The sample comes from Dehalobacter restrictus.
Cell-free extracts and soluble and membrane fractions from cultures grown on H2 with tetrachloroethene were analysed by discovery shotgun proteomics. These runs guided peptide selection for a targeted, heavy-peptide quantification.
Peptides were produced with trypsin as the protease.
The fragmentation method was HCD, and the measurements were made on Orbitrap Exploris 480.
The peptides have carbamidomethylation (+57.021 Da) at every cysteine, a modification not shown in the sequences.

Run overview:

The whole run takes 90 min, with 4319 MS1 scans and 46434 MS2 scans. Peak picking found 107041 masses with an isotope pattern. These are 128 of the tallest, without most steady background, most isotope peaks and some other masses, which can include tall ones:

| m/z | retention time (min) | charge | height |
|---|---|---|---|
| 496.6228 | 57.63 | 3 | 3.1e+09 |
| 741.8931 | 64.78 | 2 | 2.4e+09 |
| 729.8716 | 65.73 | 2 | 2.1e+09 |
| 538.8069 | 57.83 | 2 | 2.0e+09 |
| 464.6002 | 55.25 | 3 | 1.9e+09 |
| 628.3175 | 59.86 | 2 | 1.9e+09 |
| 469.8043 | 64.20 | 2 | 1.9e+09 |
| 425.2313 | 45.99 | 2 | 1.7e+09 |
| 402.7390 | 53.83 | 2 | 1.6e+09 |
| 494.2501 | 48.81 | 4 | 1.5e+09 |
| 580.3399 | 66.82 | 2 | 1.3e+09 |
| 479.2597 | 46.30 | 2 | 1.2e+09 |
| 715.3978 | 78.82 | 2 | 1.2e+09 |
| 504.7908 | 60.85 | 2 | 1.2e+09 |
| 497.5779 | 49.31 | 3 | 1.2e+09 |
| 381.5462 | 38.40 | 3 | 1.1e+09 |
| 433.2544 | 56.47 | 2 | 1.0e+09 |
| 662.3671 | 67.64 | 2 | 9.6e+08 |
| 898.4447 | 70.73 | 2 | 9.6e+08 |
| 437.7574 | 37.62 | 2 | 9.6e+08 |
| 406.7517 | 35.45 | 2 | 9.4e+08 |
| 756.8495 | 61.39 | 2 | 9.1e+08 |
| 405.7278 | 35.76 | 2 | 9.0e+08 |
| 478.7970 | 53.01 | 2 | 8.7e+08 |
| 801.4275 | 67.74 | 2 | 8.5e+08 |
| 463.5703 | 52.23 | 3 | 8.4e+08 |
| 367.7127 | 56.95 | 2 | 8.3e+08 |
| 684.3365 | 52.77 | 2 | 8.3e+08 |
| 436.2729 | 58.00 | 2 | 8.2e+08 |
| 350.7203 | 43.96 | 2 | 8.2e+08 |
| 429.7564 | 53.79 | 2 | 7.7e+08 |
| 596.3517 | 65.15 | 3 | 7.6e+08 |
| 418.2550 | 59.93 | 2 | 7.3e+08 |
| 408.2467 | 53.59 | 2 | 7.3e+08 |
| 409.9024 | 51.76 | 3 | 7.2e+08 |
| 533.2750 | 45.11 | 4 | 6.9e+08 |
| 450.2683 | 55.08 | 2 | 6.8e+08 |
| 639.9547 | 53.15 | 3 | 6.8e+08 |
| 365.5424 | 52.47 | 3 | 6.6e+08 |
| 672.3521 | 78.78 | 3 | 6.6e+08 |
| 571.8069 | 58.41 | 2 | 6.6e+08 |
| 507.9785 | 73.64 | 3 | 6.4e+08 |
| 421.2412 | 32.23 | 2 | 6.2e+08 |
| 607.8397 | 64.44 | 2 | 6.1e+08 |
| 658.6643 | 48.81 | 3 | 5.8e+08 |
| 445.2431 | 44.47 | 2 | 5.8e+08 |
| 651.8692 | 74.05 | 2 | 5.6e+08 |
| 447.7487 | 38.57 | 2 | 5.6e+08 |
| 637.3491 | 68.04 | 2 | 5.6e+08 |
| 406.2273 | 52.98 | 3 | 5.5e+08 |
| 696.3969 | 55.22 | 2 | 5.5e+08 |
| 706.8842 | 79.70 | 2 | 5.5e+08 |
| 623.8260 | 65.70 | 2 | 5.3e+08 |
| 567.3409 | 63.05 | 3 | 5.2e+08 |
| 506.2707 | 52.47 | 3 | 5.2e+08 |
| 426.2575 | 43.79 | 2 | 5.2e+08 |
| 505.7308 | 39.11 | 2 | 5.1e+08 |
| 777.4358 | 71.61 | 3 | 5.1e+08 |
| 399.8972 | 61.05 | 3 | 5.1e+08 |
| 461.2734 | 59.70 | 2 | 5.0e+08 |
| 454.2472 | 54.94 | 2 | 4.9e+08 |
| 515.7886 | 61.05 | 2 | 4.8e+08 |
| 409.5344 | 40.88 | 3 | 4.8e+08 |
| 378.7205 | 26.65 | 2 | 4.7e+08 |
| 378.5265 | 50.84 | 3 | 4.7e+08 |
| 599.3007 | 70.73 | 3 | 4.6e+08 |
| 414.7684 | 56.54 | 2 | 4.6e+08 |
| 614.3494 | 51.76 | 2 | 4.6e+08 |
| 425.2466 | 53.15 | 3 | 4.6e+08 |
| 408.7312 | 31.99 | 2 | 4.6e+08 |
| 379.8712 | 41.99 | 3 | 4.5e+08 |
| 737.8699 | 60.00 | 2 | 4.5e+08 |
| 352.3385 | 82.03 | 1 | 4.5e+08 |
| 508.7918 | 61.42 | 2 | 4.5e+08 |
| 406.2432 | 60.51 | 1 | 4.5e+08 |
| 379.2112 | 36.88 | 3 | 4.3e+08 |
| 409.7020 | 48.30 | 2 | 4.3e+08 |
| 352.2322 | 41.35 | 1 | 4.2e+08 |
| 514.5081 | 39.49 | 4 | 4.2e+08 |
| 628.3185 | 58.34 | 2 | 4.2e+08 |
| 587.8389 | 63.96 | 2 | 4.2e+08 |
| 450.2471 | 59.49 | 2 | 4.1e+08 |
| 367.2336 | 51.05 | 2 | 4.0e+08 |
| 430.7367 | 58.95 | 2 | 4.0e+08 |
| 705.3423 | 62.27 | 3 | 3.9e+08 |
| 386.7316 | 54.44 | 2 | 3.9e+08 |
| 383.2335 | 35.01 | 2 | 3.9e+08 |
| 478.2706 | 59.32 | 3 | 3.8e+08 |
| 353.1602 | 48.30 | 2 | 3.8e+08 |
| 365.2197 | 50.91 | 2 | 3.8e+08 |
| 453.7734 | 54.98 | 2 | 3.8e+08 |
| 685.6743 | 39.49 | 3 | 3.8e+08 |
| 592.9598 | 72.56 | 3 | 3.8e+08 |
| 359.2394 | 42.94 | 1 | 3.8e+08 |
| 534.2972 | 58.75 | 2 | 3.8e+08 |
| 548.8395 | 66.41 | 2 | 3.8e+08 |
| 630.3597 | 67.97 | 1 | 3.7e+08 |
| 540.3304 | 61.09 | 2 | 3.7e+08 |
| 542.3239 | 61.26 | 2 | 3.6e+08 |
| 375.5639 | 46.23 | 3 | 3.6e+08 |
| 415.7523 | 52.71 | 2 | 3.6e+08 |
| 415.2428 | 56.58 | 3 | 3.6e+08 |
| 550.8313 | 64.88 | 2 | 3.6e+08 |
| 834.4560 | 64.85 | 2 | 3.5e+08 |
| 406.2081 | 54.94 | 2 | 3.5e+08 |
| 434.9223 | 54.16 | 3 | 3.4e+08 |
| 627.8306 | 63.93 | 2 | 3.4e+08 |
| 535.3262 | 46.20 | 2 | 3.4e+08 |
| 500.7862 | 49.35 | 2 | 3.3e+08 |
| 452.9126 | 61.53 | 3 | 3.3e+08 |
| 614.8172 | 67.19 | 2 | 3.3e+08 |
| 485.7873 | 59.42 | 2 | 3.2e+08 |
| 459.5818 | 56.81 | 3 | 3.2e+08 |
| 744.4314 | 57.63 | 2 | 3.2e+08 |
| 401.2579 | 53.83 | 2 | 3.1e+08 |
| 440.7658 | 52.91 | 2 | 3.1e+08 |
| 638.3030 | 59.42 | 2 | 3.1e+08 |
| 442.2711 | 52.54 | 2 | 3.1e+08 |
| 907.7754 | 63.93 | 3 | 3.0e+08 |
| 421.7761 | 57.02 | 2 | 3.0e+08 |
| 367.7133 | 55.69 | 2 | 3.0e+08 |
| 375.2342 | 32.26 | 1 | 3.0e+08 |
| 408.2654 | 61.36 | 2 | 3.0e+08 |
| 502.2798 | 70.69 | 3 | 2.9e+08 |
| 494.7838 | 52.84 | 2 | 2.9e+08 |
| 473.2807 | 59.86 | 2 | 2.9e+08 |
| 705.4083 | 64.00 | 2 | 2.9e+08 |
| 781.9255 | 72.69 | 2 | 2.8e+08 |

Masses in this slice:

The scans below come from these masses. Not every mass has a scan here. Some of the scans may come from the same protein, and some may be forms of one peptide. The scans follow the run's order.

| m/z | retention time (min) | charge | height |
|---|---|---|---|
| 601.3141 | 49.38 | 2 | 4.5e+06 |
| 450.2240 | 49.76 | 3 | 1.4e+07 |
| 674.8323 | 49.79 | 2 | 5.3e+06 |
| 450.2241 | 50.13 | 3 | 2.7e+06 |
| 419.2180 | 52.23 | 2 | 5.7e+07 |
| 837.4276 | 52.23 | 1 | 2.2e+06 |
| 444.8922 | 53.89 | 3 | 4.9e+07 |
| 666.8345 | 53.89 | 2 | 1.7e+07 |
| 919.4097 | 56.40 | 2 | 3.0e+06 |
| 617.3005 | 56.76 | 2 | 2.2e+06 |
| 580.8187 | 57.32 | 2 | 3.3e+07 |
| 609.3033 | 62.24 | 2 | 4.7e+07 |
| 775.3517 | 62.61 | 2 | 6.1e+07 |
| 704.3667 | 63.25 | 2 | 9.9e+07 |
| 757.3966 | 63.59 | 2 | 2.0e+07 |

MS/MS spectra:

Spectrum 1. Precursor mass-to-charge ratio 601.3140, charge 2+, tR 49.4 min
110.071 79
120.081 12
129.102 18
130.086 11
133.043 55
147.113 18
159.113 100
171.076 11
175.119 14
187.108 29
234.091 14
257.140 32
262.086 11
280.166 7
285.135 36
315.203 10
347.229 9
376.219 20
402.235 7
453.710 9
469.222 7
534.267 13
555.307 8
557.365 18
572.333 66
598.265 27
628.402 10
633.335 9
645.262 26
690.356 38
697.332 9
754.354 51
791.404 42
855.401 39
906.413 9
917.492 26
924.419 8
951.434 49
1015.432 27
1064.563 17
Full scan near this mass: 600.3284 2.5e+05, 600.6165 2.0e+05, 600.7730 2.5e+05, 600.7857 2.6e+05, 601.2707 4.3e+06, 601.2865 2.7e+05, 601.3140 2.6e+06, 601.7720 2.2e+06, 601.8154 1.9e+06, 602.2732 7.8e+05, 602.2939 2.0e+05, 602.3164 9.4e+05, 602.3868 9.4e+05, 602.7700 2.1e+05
Top hit: HFSSDAPLSIK (almost certain)
Protein: Chaperone protein HtpG (htpG, A0A857DKR0)
Fragment assignments: 110.071 is immonium H; 120.081 is immonium F; 129.102 is y1-H2O; 130.086 is y1-NH3; 147.113 is y1; 257.140 is a2; 285.135 is b2; 347.229 is y3; 557.365 is y5; 628.402 is y6; 645.262 is b6; 855.401 is b8; 917.492 is y9; 924.419 is b9-H2O; 1064.563 is y10

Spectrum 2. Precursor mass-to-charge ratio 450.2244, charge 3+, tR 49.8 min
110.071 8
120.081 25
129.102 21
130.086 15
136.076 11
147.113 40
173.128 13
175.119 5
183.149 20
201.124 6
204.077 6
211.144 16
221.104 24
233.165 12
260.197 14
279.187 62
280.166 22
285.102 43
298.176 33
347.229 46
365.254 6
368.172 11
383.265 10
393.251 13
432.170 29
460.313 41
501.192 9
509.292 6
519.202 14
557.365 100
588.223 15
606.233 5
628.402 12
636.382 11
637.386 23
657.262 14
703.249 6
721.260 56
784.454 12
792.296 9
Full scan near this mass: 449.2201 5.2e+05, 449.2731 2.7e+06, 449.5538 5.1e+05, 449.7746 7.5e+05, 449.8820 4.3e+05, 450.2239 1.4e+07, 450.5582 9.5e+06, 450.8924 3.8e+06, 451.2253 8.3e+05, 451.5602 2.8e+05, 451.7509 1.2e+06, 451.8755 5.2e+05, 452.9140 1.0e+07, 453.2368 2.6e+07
Relative to scan 1, this peptide measures about 147.04 Da heavier. The peaks in common include that scan's y1, y3, y5 and y6. Moved by the same mass: that scan's b2 to 432.170 (b3 here), b6 to 792.296 (b7 here).
Top hit: M[+15.9949]HFSSDAPLSIK (almost certain)
Protein: Chaperone protein HtpG (htpG, A0A857DKR0)
Fragment assignments: 110.071 is immonium H; 120.081 is immonium F; 129.102 is y1-H2O; 130.086 is y1-NH3; 147.113 is y1; 173.128 is internal LS-CO; 183.149 is internal PL-CO; 201.124 is internal LS; 211.144 is internal PL; 221.104 is b2-CH4SO; 260.197 is y2; 279.187 is y5^2; 280.166 is internal PLS-H2O; 285.102 is b2; 298.176 is internal PLS; 347.229 is y3; 368.172 is b3-CH4SO; 432.170 is b3; 460.313 is y4; 501.192 is b4-H2O; 519.202 is b4; 557.365 is y5; 588.223 is b5-H2O; 606.233 is b5; 628.402 is y6; 657.262 is b6-CH4SO; 703.249 is b6-H2O; 721.260 is b6; 792.296 is b7

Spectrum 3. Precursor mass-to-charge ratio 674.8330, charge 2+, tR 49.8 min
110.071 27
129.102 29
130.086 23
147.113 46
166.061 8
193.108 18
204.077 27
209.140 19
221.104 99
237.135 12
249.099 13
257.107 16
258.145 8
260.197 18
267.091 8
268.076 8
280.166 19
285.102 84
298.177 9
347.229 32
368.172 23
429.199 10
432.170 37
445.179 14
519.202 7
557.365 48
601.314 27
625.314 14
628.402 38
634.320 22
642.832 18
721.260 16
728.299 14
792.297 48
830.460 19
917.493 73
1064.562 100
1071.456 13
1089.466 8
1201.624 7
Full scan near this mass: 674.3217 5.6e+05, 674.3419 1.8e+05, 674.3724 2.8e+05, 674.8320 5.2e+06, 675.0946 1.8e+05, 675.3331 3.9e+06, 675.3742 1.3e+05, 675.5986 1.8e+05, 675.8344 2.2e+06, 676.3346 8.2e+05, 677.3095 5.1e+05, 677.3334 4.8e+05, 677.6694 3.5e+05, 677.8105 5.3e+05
Same neutral mass as scan 2, at another charge and at about the same time. The peaks in common include scan 2's b4, b6, b7, y1, y2, y3, y5 and y6.
Top hit: M[+15.9949]HFSSDAPLSIK (almost certain)
Protein: Chaperone protein HtpG (htpG, A0A857DKR0)
Fragment assignments: 110.071 is immonium H; 129.102 is y1-H2O; 130.086 is y1-NH3; 147.113 is y1; 221.104 is b2-CH4SO; 257.107 is a2; 260.197 is y2; 267.091 is b2-H2O; 280.166 is internal PLS-H2O; 285.102 is b2; 298.177 is internal PLS; 347.229 is y3; 368.172 is b3-CH4SO; 432.170 is b3; 445.179 is b8^2; 519.202 is b4; 557.365 is y5; 601.314 is y11^2; 628.402 is y6; 642.832 is p-CH4SO^2; 721.260 is b6; 728.299 is b7-CH4SO; 792.297 is b7; 830.460 is y8; 917.493 is y9; 1064.562 is y10; 1071.456 is b10-H2O; 1089.466 is b10; 1201.624 is y11

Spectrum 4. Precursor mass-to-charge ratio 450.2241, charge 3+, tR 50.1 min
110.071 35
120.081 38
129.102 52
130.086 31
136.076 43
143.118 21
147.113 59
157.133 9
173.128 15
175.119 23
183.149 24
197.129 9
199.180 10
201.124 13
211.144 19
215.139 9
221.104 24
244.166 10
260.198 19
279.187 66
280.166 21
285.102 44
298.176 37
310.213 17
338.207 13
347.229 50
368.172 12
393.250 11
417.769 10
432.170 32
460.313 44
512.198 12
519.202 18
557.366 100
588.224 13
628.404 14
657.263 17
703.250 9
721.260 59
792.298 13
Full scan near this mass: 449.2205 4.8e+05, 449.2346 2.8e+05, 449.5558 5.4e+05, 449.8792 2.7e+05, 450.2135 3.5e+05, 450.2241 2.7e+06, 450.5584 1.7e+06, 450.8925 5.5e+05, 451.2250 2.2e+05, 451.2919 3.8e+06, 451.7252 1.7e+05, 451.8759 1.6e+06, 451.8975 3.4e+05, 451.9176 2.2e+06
The same precursor as scan 2 and at about the same time. Recurring here: scan 2's b7, y1, y2, y3, y4, y5, y5^2 and y6.
Top hit: M[+15.9949]HFSSDAPLSIK (almost certain)
Protein: Chaperone protein HtpG (htpG, A0A857DKR0)
Fragment assignments: 110.071 is immonium H; 120.081 is immonium F; 129.102 is y1-H2O; 130.086 is y1-NH3; 147.113 is y1; 173.128 is internal LS-CO; 183.149 is internal PL-CO; 201.124 is internal LS; 211.144 is internal PL; 221.104 is b2-CH4SO; 260.198 is y2; 279.187 is y5^2; 280.166 is internal PLS-H2O; 285.102 is b2; 298.176 is internal PLS; 347.229 is y3; 368.172 is b3-CH4SO; 432.170 is b3; 460.313 is y4; 519.202 is b4; 557.366 is y5; 588.224 is b5-H2O; 628.404 is y6; 657.263 is b6-CH4SO; 703.250 is b6-H2O; 721.260 is b6; 792.298 is b7

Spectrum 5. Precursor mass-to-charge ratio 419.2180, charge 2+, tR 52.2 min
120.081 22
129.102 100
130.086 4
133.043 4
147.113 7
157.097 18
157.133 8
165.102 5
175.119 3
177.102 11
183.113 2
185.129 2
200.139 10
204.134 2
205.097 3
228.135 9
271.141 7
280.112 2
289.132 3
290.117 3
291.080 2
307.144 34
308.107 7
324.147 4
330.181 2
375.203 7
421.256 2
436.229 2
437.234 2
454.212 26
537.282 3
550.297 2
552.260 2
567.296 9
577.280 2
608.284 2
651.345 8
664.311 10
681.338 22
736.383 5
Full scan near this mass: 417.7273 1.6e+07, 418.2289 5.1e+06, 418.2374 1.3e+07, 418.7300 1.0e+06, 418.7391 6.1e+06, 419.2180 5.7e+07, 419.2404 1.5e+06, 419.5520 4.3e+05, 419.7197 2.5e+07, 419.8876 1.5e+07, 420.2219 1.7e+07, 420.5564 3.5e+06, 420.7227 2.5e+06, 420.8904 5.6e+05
Top hit: GVNLFCK (highly likely)
Protein: Chaperone protein HtpG (htpG, A0A857DKR0)
Fragment assignments: 120.081 is immonium F; 129.102 is a2; 130.086 is y1-NH3; 133.043 is immonium C(cam); 147.113 is y1; 157.097 is b2; 200.139 is internal NL-CO; 228.135 is internal NL; 271.141 is b3; 280.112 is internal FC-CO; 289.132 is y2-H2O; 290.117 is y2-NH3; 307.144 is y2; 308.107 is internal FC; 375.203 is internal NLF; 454.212 is y3; 567.296 is y4; 664.311 is y5-NH3; 681.338 is y5

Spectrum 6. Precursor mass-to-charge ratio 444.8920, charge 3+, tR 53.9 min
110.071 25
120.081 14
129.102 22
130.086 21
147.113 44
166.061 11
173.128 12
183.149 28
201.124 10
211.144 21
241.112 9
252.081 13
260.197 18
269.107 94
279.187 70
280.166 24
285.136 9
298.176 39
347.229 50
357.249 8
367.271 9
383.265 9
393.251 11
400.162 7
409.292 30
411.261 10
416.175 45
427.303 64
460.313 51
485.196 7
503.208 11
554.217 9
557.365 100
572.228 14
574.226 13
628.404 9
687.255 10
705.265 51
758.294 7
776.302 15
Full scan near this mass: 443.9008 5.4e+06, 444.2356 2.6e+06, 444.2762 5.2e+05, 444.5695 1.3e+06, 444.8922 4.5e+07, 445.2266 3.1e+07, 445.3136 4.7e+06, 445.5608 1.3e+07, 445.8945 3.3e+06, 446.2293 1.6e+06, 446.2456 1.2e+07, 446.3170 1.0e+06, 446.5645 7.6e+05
Compared with scan 4, this peptide measures about 16.00 Da lighter. The peaks in common include scan 4's y1, y2, y3, y4, y5, y5^2 and y6. Moved by the same mass: scan 4's b2 to 269.107, b3 to 416.175, b4 to 503.208, b6 to 705.265, b7 to 776.302.
Top hit: MHFSSDAPLSIK (almost certain)
Protein: Chaperone protein HtpG (htpG, A0A857DKR0)
Fragment assignments: 110.071 is immonium H; 120.081 is immonium F; 129.102 is y1-H2O; 130.086 is y1-NH3; 147.113 is y1; 173.128 is internal LS-CO; 183.149 is internal PL-CO; 201.124 is internal LS; 211.144 is internal PL; 241.112 is a2; 260.197 is y2; 269.107 is b2; 279.187 is y5^2; 280.166 is internal PLS-H2O; 285.136 is internal HF; 298.176 is internal PLS; 347.229 is y3; 411.261 is internal PLSI; 416.175 is b3; 460.313 is y4; 485.196 is b4-H2O; 503.208 is b4; 557.365 is y5; 572.228 is b5-H2O; 628.404 is y6; 687.255 is b6-H2O; 705.265 is b6; 758.294 is b7-H2O; 776.302 is b7

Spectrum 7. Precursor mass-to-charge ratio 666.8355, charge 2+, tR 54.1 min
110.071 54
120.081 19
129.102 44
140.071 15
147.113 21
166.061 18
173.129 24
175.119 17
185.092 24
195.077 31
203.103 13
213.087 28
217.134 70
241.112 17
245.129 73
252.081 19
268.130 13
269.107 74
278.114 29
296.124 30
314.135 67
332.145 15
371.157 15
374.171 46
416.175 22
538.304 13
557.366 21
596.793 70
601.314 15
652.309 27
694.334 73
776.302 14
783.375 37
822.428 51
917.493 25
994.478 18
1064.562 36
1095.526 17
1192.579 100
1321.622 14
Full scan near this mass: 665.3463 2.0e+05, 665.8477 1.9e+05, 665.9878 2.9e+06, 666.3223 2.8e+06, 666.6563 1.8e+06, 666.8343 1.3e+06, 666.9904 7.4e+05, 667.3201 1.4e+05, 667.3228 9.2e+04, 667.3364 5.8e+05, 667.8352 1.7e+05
The same neutral mass as scan 6, in a different charge state and at about the same time. Shared peaks include that scan's b2, b3, b7, y1 and y5.
Top hit: MHFSSDAPLSIK (highly likely)
Protein: Chaperone protein HtpG (htpG, A0A857DKR0)
Fragment assignments: 110.071 is immonium H; 120.081 is immonium F; 129.102 is y1-H2O; 147.113 is y1; 241.112 is a2; 269.107 is b2; 371.157 is internal SDAP; 416.175 is b3; 557.366 is y5; 601.314 is y11^2; 776.302 is b7; 917.493 is y9; 1064.562 is y10
Looks chimeric with: ETTVPFQPTGDKPVYCR, charge 3, m/z 665.66; its peaks: 175.119 is y1; 332.145 is b3; 694.334 is y5; 822.428 is y6; 994.478 is y8; 1095.526 is y9; 1192.579 is y10

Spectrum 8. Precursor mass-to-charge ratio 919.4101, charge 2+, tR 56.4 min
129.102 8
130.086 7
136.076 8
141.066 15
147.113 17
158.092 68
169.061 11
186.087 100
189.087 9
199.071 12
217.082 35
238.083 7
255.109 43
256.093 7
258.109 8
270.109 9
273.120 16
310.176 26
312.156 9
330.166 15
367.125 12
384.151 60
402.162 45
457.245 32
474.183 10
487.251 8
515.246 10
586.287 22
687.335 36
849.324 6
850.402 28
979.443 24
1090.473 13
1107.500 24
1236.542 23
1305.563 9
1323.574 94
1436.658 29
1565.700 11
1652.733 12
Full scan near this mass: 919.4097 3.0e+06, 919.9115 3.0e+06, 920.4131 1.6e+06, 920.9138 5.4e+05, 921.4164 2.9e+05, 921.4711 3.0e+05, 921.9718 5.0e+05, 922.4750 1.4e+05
Top hit: NASEISEQEYTEFYK (almost certain)
Protein: Chaperone protein HtpG (htpG, A0A857DKR0)
Fragment assignments: 129.102 is y1-H2O; 130.086 is y1-NH3; 136.076 is immonium Y; 147.113 is y1; 158.092 is a2; 169.061 is b2-NH3; 186.087 is b2; 189.087 is internal SE-CO; 199.071 is internal SE-H2O; 217.082 is internal SE; 255.109 is b3-H2O; 256.093 is b3-NH3; 258.109 is internal EQ; 273.120 is b3; 310.176 is y2; 312.156 is internal SEI-H2O; 330.166 is internal SEI; 384.151 is b4-H2O; 402.162 is b4; 457.245 is y3; 474.183 is internal SEQE; 487.251 is a5; 515.246 is b5; 586.287 is y4; 687.335 is y5; 850.402 is y6; 979.443 is y7; 1090.473 is y8-NH3; 1107.500 is y8; 1236.542 is y9; 1305.563 is y10-H2O; 1323.574 is y10; 1436.658 is y11; 1565.700 is y12; 1652.733 is y13

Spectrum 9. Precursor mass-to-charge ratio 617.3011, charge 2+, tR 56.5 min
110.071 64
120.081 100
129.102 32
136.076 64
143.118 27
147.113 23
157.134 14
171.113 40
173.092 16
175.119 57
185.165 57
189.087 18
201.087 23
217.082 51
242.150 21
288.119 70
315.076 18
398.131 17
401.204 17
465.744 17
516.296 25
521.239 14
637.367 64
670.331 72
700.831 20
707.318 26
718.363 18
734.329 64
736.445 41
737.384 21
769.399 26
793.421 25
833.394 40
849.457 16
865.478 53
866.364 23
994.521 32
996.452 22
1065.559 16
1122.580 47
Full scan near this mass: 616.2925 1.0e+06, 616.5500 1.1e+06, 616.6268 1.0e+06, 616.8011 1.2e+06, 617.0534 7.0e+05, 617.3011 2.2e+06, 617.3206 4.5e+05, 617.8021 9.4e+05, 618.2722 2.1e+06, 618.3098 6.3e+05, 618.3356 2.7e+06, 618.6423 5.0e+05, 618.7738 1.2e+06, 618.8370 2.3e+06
Top hit: SEAIVPEWM[+15.9949]R (almost certain)
Protein: Chaperone protein HtpG (htpG, A0A857DKR0)
Fragment assignments: 175.119 is y1; 189.087 is a2; 217.082 is b2; 288.119 is b3; 401.204 is b4; 670.331 is y5-CH4SO; 734.329 is y5; 769.399 is y6-CH4SO; 833.394 is y6

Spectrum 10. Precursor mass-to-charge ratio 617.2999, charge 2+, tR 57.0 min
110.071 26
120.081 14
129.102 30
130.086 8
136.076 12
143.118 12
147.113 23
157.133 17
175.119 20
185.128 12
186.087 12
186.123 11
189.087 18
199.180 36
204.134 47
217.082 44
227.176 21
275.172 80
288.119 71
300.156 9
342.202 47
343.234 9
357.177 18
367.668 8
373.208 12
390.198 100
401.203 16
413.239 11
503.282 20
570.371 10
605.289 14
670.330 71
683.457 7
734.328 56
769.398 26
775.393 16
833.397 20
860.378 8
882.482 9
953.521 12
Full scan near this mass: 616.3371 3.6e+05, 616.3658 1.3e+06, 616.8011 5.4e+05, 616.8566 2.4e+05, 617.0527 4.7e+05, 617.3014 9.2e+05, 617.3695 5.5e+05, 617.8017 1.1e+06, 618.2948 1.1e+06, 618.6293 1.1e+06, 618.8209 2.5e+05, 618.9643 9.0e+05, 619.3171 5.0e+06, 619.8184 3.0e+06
Same precursor as scan 9. Recurring here: scan 9's b2, b3, b4, y1, y5 and y6.
Top hit: SEAIVPEWM[+15.9949]R (almost certain)
Protein: Chaperone protein HtpG (htpG, A0A857DKR0)
Fragment assignments: 175.119 is y1; 189.087 is a2; 217.082 is b2; 288.119 is b3; 367.668 is y5^2; 373.208 is a4; 401.203 is b4; 413.239 is internal EAIV; 670.330 is y5-CH4SO; 734.328 is y5; 769.398 is y6-CH4SO; 833.397 is y6; 882.482 is y7-CH4SO; 953.521 is y8-CH4SO

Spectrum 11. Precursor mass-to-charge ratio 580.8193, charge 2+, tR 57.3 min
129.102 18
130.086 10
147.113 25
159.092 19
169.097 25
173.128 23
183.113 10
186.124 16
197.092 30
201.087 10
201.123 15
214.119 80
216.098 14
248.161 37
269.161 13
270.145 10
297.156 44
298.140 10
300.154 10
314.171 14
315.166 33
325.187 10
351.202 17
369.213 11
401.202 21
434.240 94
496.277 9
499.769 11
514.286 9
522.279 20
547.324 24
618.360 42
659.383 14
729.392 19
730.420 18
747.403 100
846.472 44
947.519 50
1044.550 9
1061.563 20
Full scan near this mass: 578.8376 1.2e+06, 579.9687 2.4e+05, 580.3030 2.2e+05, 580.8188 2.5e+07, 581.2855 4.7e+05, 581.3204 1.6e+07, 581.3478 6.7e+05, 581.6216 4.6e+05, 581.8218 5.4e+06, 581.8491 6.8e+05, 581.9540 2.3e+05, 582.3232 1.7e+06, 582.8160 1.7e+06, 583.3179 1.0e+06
Top hit: VNTVEAIWTK (almost certain)
Protein: Chaperone protein HtpG (htpG, A0A857DKR0)
Fragment assignments: 129.102 is y1-H2O; 130.086 is y1-NH3; 147.113 is y1; 159.092 is immonium W; 173.128 is internal TV-CO; 183.113 is internal TV-H2O; 186.124 is a2; 197.092 is b2-NH3; 201.087 is internal EA; 201.123 is internal TV; 214.119 is b2; 216.098 is internal NT; 248.161 is y2; 297.156 is b3-H2O; 298.140 is b3-NH3; 300.154 is internal VEA; 314.171 is internal EAI; 315.166 is b3; 401.202 is internal TVEA; 434.240 is y3; 522.279 is y9-H2O^2; 547.324 is y4; 618.360 is y5; 729.392 is y6-H2O; 747.403 is y6; 846.472 is y7; 947.519 is y8; 1061.563 is y9

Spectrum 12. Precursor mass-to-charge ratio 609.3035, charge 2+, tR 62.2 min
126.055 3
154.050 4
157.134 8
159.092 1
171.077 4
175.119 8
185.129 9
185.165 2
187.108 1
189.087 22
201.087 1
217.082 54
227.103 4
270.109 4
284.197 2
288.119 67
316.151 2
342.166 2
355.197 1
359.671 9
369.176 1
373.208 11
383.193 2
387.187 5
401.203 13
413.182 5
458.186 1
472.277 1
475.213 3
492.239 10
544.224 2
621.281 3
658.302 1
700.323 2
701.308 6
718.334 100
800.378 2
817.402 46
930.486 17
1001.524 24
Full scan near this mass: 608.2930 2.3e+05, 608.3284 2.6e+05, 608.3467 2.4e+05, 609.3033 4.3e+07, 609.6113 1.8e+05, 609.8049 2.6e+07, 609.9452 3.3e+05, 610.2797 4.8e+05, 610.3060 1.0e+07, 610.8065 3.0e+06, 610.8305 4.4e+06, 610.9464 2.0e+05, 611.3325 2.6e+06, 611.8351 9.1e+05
Against scan 10, this peptide measures about 15.99 Da lighter. The peaks in common include that scan's b2, b3, b4 and y1. Shifted by that mass, divided by the ion's charge: scan 10's y5 to 718.334, y5^2 to 359.671, y6 to 817.402.
Top hit: SEAIVPEWMR (almost certain)
Protein: Chaperone protein HtpG (htpG, A0A857DKR0)
Fragment assignments: 157.134 is internal AI-CO; 159.092 is immonium W; 175.119 is y1; 185.129 is internal AI; 189.087 is a2; 201.087 is internal EA; 217.082 is b2; 227.103 is internal PE; 270.109 is b3-H2O; 284.197 is internal AIV; 288.119 is b3; 359.671 is y5^2; 373.208 is a4; 383.193 is b4-H2O; 401.203 is b4; 413.182 is internal PEW; 475.213 is y3-NH3; 492.239 is y3; 544.224 is internal PEWM; 621.281 is y4; 700.323 is y5-H2O; 701.308 is y5-NH3; 718.334 is y5; 800.378 is y6-NH3; 817.402 is y6; 930.486 is y7; 1001.524 is y8

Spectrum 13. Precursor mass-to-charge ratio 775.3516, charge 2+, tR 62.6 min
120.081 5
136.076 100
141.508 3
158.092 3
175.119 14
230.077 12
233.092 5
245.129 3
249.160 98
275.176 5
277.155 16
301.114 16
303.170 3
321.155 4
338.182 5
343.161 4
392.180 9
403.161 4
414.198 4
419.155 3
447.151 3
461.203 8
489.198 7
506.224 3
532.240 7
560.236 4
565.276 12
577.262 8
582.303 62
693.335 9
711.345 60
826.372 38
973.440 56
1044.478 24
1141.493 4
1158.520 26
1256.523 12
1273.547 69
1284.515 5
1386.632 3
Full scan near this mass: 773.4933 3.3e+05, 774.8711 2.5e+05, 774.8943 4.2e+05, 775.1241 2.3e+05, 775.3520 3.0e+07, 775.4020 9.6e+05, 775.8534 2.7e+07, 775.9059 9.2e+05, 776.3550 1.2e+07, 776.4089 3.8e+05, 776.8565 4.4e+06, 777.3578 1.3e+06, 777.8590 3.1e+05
Top hit: YIDNAFDEPFYR (almost certain)
Protein: Chaperone protein HtpG (htpG, A0A857DKR0)
Fragment assignments: 120.081 is immonium F; 136.076 is immonium Y; 158.092 is y1-NH3; 175.119 is y1; 230.077 is internal DN; 245.129 is internal PF; 249.160 is a2; 277.155 is b2; 301.114 is internal DNA; 321.155 is y2-NH3; 338.182 is y2; 343.161 is internal IDN; 392.180 is b3; 414.198 is internal IDNA; 489.198 is b4-NH3; 506.224 is b4; 560.236 is b5-NH3; 565.276 is y4-NH3; 577.262 is b5; 582.303 is y4; 693.335 is y5-H2O; 711.345 is y5; 826.372 is y6; 973.440 is y7; 1044.478 is y8; 1141.493 is y9-NH3; 1158.520 is y9; 1256.523 is y10-NH3; 1273.547 is y10; 1386.632 is y11

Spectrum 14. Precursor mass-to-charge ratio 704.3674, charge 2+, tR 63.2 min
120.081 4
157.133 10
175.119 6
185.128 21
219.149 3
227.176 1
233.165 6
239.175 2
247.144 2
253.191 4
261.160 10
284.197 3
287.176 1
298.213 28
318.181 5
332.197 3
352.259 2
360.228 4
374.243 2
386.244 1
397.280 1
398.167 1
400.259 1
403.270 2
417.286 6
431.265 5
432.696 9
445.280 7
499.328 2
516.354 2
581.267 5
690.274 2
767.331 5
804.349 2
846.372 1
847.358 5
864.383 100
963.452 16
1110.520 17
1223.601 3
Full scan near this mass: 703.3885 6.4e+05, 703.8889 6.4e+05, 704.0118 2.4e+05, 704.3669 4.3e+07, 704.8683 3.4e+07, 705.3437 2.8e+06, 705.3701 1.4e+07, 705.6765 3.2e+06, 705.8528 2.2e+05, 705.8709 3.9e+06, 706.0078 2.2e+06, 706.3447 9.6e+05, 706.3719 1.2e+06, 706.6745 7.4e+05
Top hit: ALLFVPGENYER (almost certain)
Protein: Chaperone protein HtpG (htpG, A0A857DKR0)
Fragment assignments: 120.081 is immonium F; 157.133 is a2; 175.119 is y1; 185.128 is b2; 219.149 is internal FV-CO; 227.176 is internal LL; 233.165 is internal LF-CO; 247.144 is internal FV; 261.160 is internal LF; 298.213 is b3; 360.228 is internal LFV; 374.243 is internal LLF; 398.167 is internal PGEN; 417.286 is a4; 432.696 is y7^2; 445.280 is b4; 581.267 is y4; 690.274 is internal PGENYE; 767.331 is y6; 846.372 is y7-H2O; 847.358 is y7-NH3; 864.383 is y7; 963.452 is y8; 1110.520 is y9; 1223.601 is y10

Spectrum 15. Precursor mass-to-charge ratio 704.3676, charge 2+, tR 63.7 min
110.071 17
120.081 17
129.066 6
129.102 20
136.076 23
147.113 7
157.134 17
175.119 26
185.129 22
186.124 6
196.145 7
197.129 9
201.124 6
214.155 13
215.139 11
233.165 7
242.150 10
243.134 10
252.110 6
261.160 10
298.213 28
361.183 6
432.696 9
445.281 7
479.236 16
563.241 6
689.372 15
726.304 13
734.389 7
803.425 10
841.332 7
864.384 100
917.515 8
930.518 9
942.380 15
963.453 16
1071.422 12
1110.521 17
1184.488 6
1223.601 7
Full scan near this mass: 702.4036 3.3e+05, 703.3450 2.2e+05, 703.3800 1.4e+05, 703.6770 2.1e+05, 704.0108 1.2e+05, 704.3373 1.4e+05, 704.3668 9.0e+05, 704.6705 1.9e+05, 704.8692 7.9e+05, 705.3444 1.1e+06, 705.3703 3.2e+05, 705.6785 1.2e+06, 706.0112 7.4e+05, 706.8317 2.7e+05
The same precursor as scan 14 and at about the same time. Recurring here: that scan's b3, b4, y1, y7, y7^2, y8, y9 and y10.
Top hit: ALLFVPGENYER (highly likely)
Protein: Chaperone protein HtpG (htpG, A0A857DKR0)
Fragment assignments: 120.081 is immonium F; 136.076 is immonium Y; 157.134 is a2; 175.119 is y1; 185.129 is b2; 197.129 is internal VP; 233.165 is internal LF-CO; 261.160 is internal LF; 298.213 is b3; 432.696 is y7^2; 445.281 is b4; 864.384 is y7; 963.453 is y8; 1110.521 is y9; 1223.601 is y10
Looks chimeric with: NHNIPLLQIETDYSDADR, charge 3, m/z 705.34; its peaks: 252.110 is b2; 361.183 is y3; 479.236 is b4; 563.241 is y5; 689.372 is b6; 726.304 is y6; 841.332 is y7; 930.518 is b8; 942.380 is y8; 1071.422 is y9

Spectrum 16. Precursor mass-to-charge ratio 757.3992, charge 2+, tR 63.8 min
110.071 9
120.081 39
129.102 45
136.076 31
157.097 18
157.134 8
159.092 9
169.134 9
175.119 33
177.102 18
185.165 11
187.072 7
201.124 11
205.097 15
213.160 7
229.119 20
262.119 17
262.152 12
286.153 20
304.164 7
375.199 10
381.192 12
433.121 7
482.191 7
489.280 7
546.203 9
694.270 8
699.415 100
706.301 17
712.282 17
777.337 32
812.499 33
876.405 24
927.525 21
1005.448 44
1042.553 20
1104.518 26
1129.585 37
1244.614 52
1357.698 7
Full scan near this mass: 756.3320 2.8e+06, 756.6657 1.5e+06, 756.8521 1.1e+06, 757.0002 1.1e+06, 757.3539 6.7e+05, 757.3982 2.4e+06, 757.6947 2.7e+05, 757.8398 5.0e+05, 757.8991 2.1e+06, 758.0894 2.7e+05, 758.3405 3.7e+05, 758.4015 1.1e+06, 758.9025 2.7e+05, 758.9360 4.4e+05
Top hit: GVIDSDDLPLNISR (almost certain)
Protein: Chaperone protein HtpG (htpG, A0A857DKR0)
Fragment assignments: 129.102 is a2; 157.097 is b2; 175.119 is y1; 185.165 is internal VI-CO; 201.124 is internal IS; 213.160 is internal VI; 229.119 is internal ID; 262.152 is y2; 433.121 is internal DSDD; 489.280 is y4; 699.415 is y6; 812.499 is y7; 927.525 is y8; 1042.553 is y9; 1129.585 is y10; 1244.614 is y11; 1357.698 is y12
Looks chimeric with: GFGFVEVASEDAER, charge 2, m/z 756.85; its peaks: 205.097 is b2; 262.119 is b3; 304.164 is y2; 375.199 is y3; 706.301 is y6; 777.337 is y7; 876.405 is y8; 1005.448 is y9; 1104.518 is y10

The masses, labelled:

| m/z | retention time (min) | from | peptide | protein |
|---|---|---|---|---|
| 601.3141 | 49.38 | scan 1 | HFSSDAPLSIK | htpG |
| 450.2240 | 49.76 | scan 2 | M[+15.9949]HFSSDAPLSIK | htpG |
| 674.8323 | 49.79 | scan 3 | M[+15.9949]HFSSDAPLSIK | htpG |
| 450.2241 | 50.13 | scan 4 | M[+15.9949]HFSSDAPLSIK | htpG |
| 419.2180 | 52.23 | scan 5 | GVNLFCK | htpG |
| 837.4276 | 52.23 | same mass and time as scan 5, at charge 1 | GVNLFCK | htpG |
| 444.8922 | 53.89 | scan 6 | MHFSSDAPLSIK | htpG |
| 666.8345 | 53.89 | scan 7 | MHFSSDAPLSIK | htpG |
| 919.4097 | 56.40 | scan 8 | NASEISEQEYTEFYK | htpG |
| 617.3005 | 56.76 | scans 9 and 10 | SEAIVPEWM[+15.9949]R | htpG |
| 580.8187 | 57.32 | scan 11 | VNTVEAIWTK | htpG |
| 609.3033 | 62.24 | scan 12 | SEAIVPEWMR | htpG |
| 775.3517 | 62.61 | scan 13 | YIDNAFDEPFYR | htpG |
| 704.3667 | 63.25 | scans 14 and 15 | ALLFVPGENYER | htpG |
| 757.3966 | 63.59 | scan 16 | GVIDSDDLPLNISR | htpG |

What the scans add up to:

- Scans 1, 2, 3, 4, 5, 6, 7, 8, 9, 10, 11, 12, 13, 14, 15 and 16: 9 peptides of Chaperone protein HtpG (htpG, A0A857DKR0). These scans cover residues 222-282, 291-297, 305-314 and 318-331 of its 625 residues.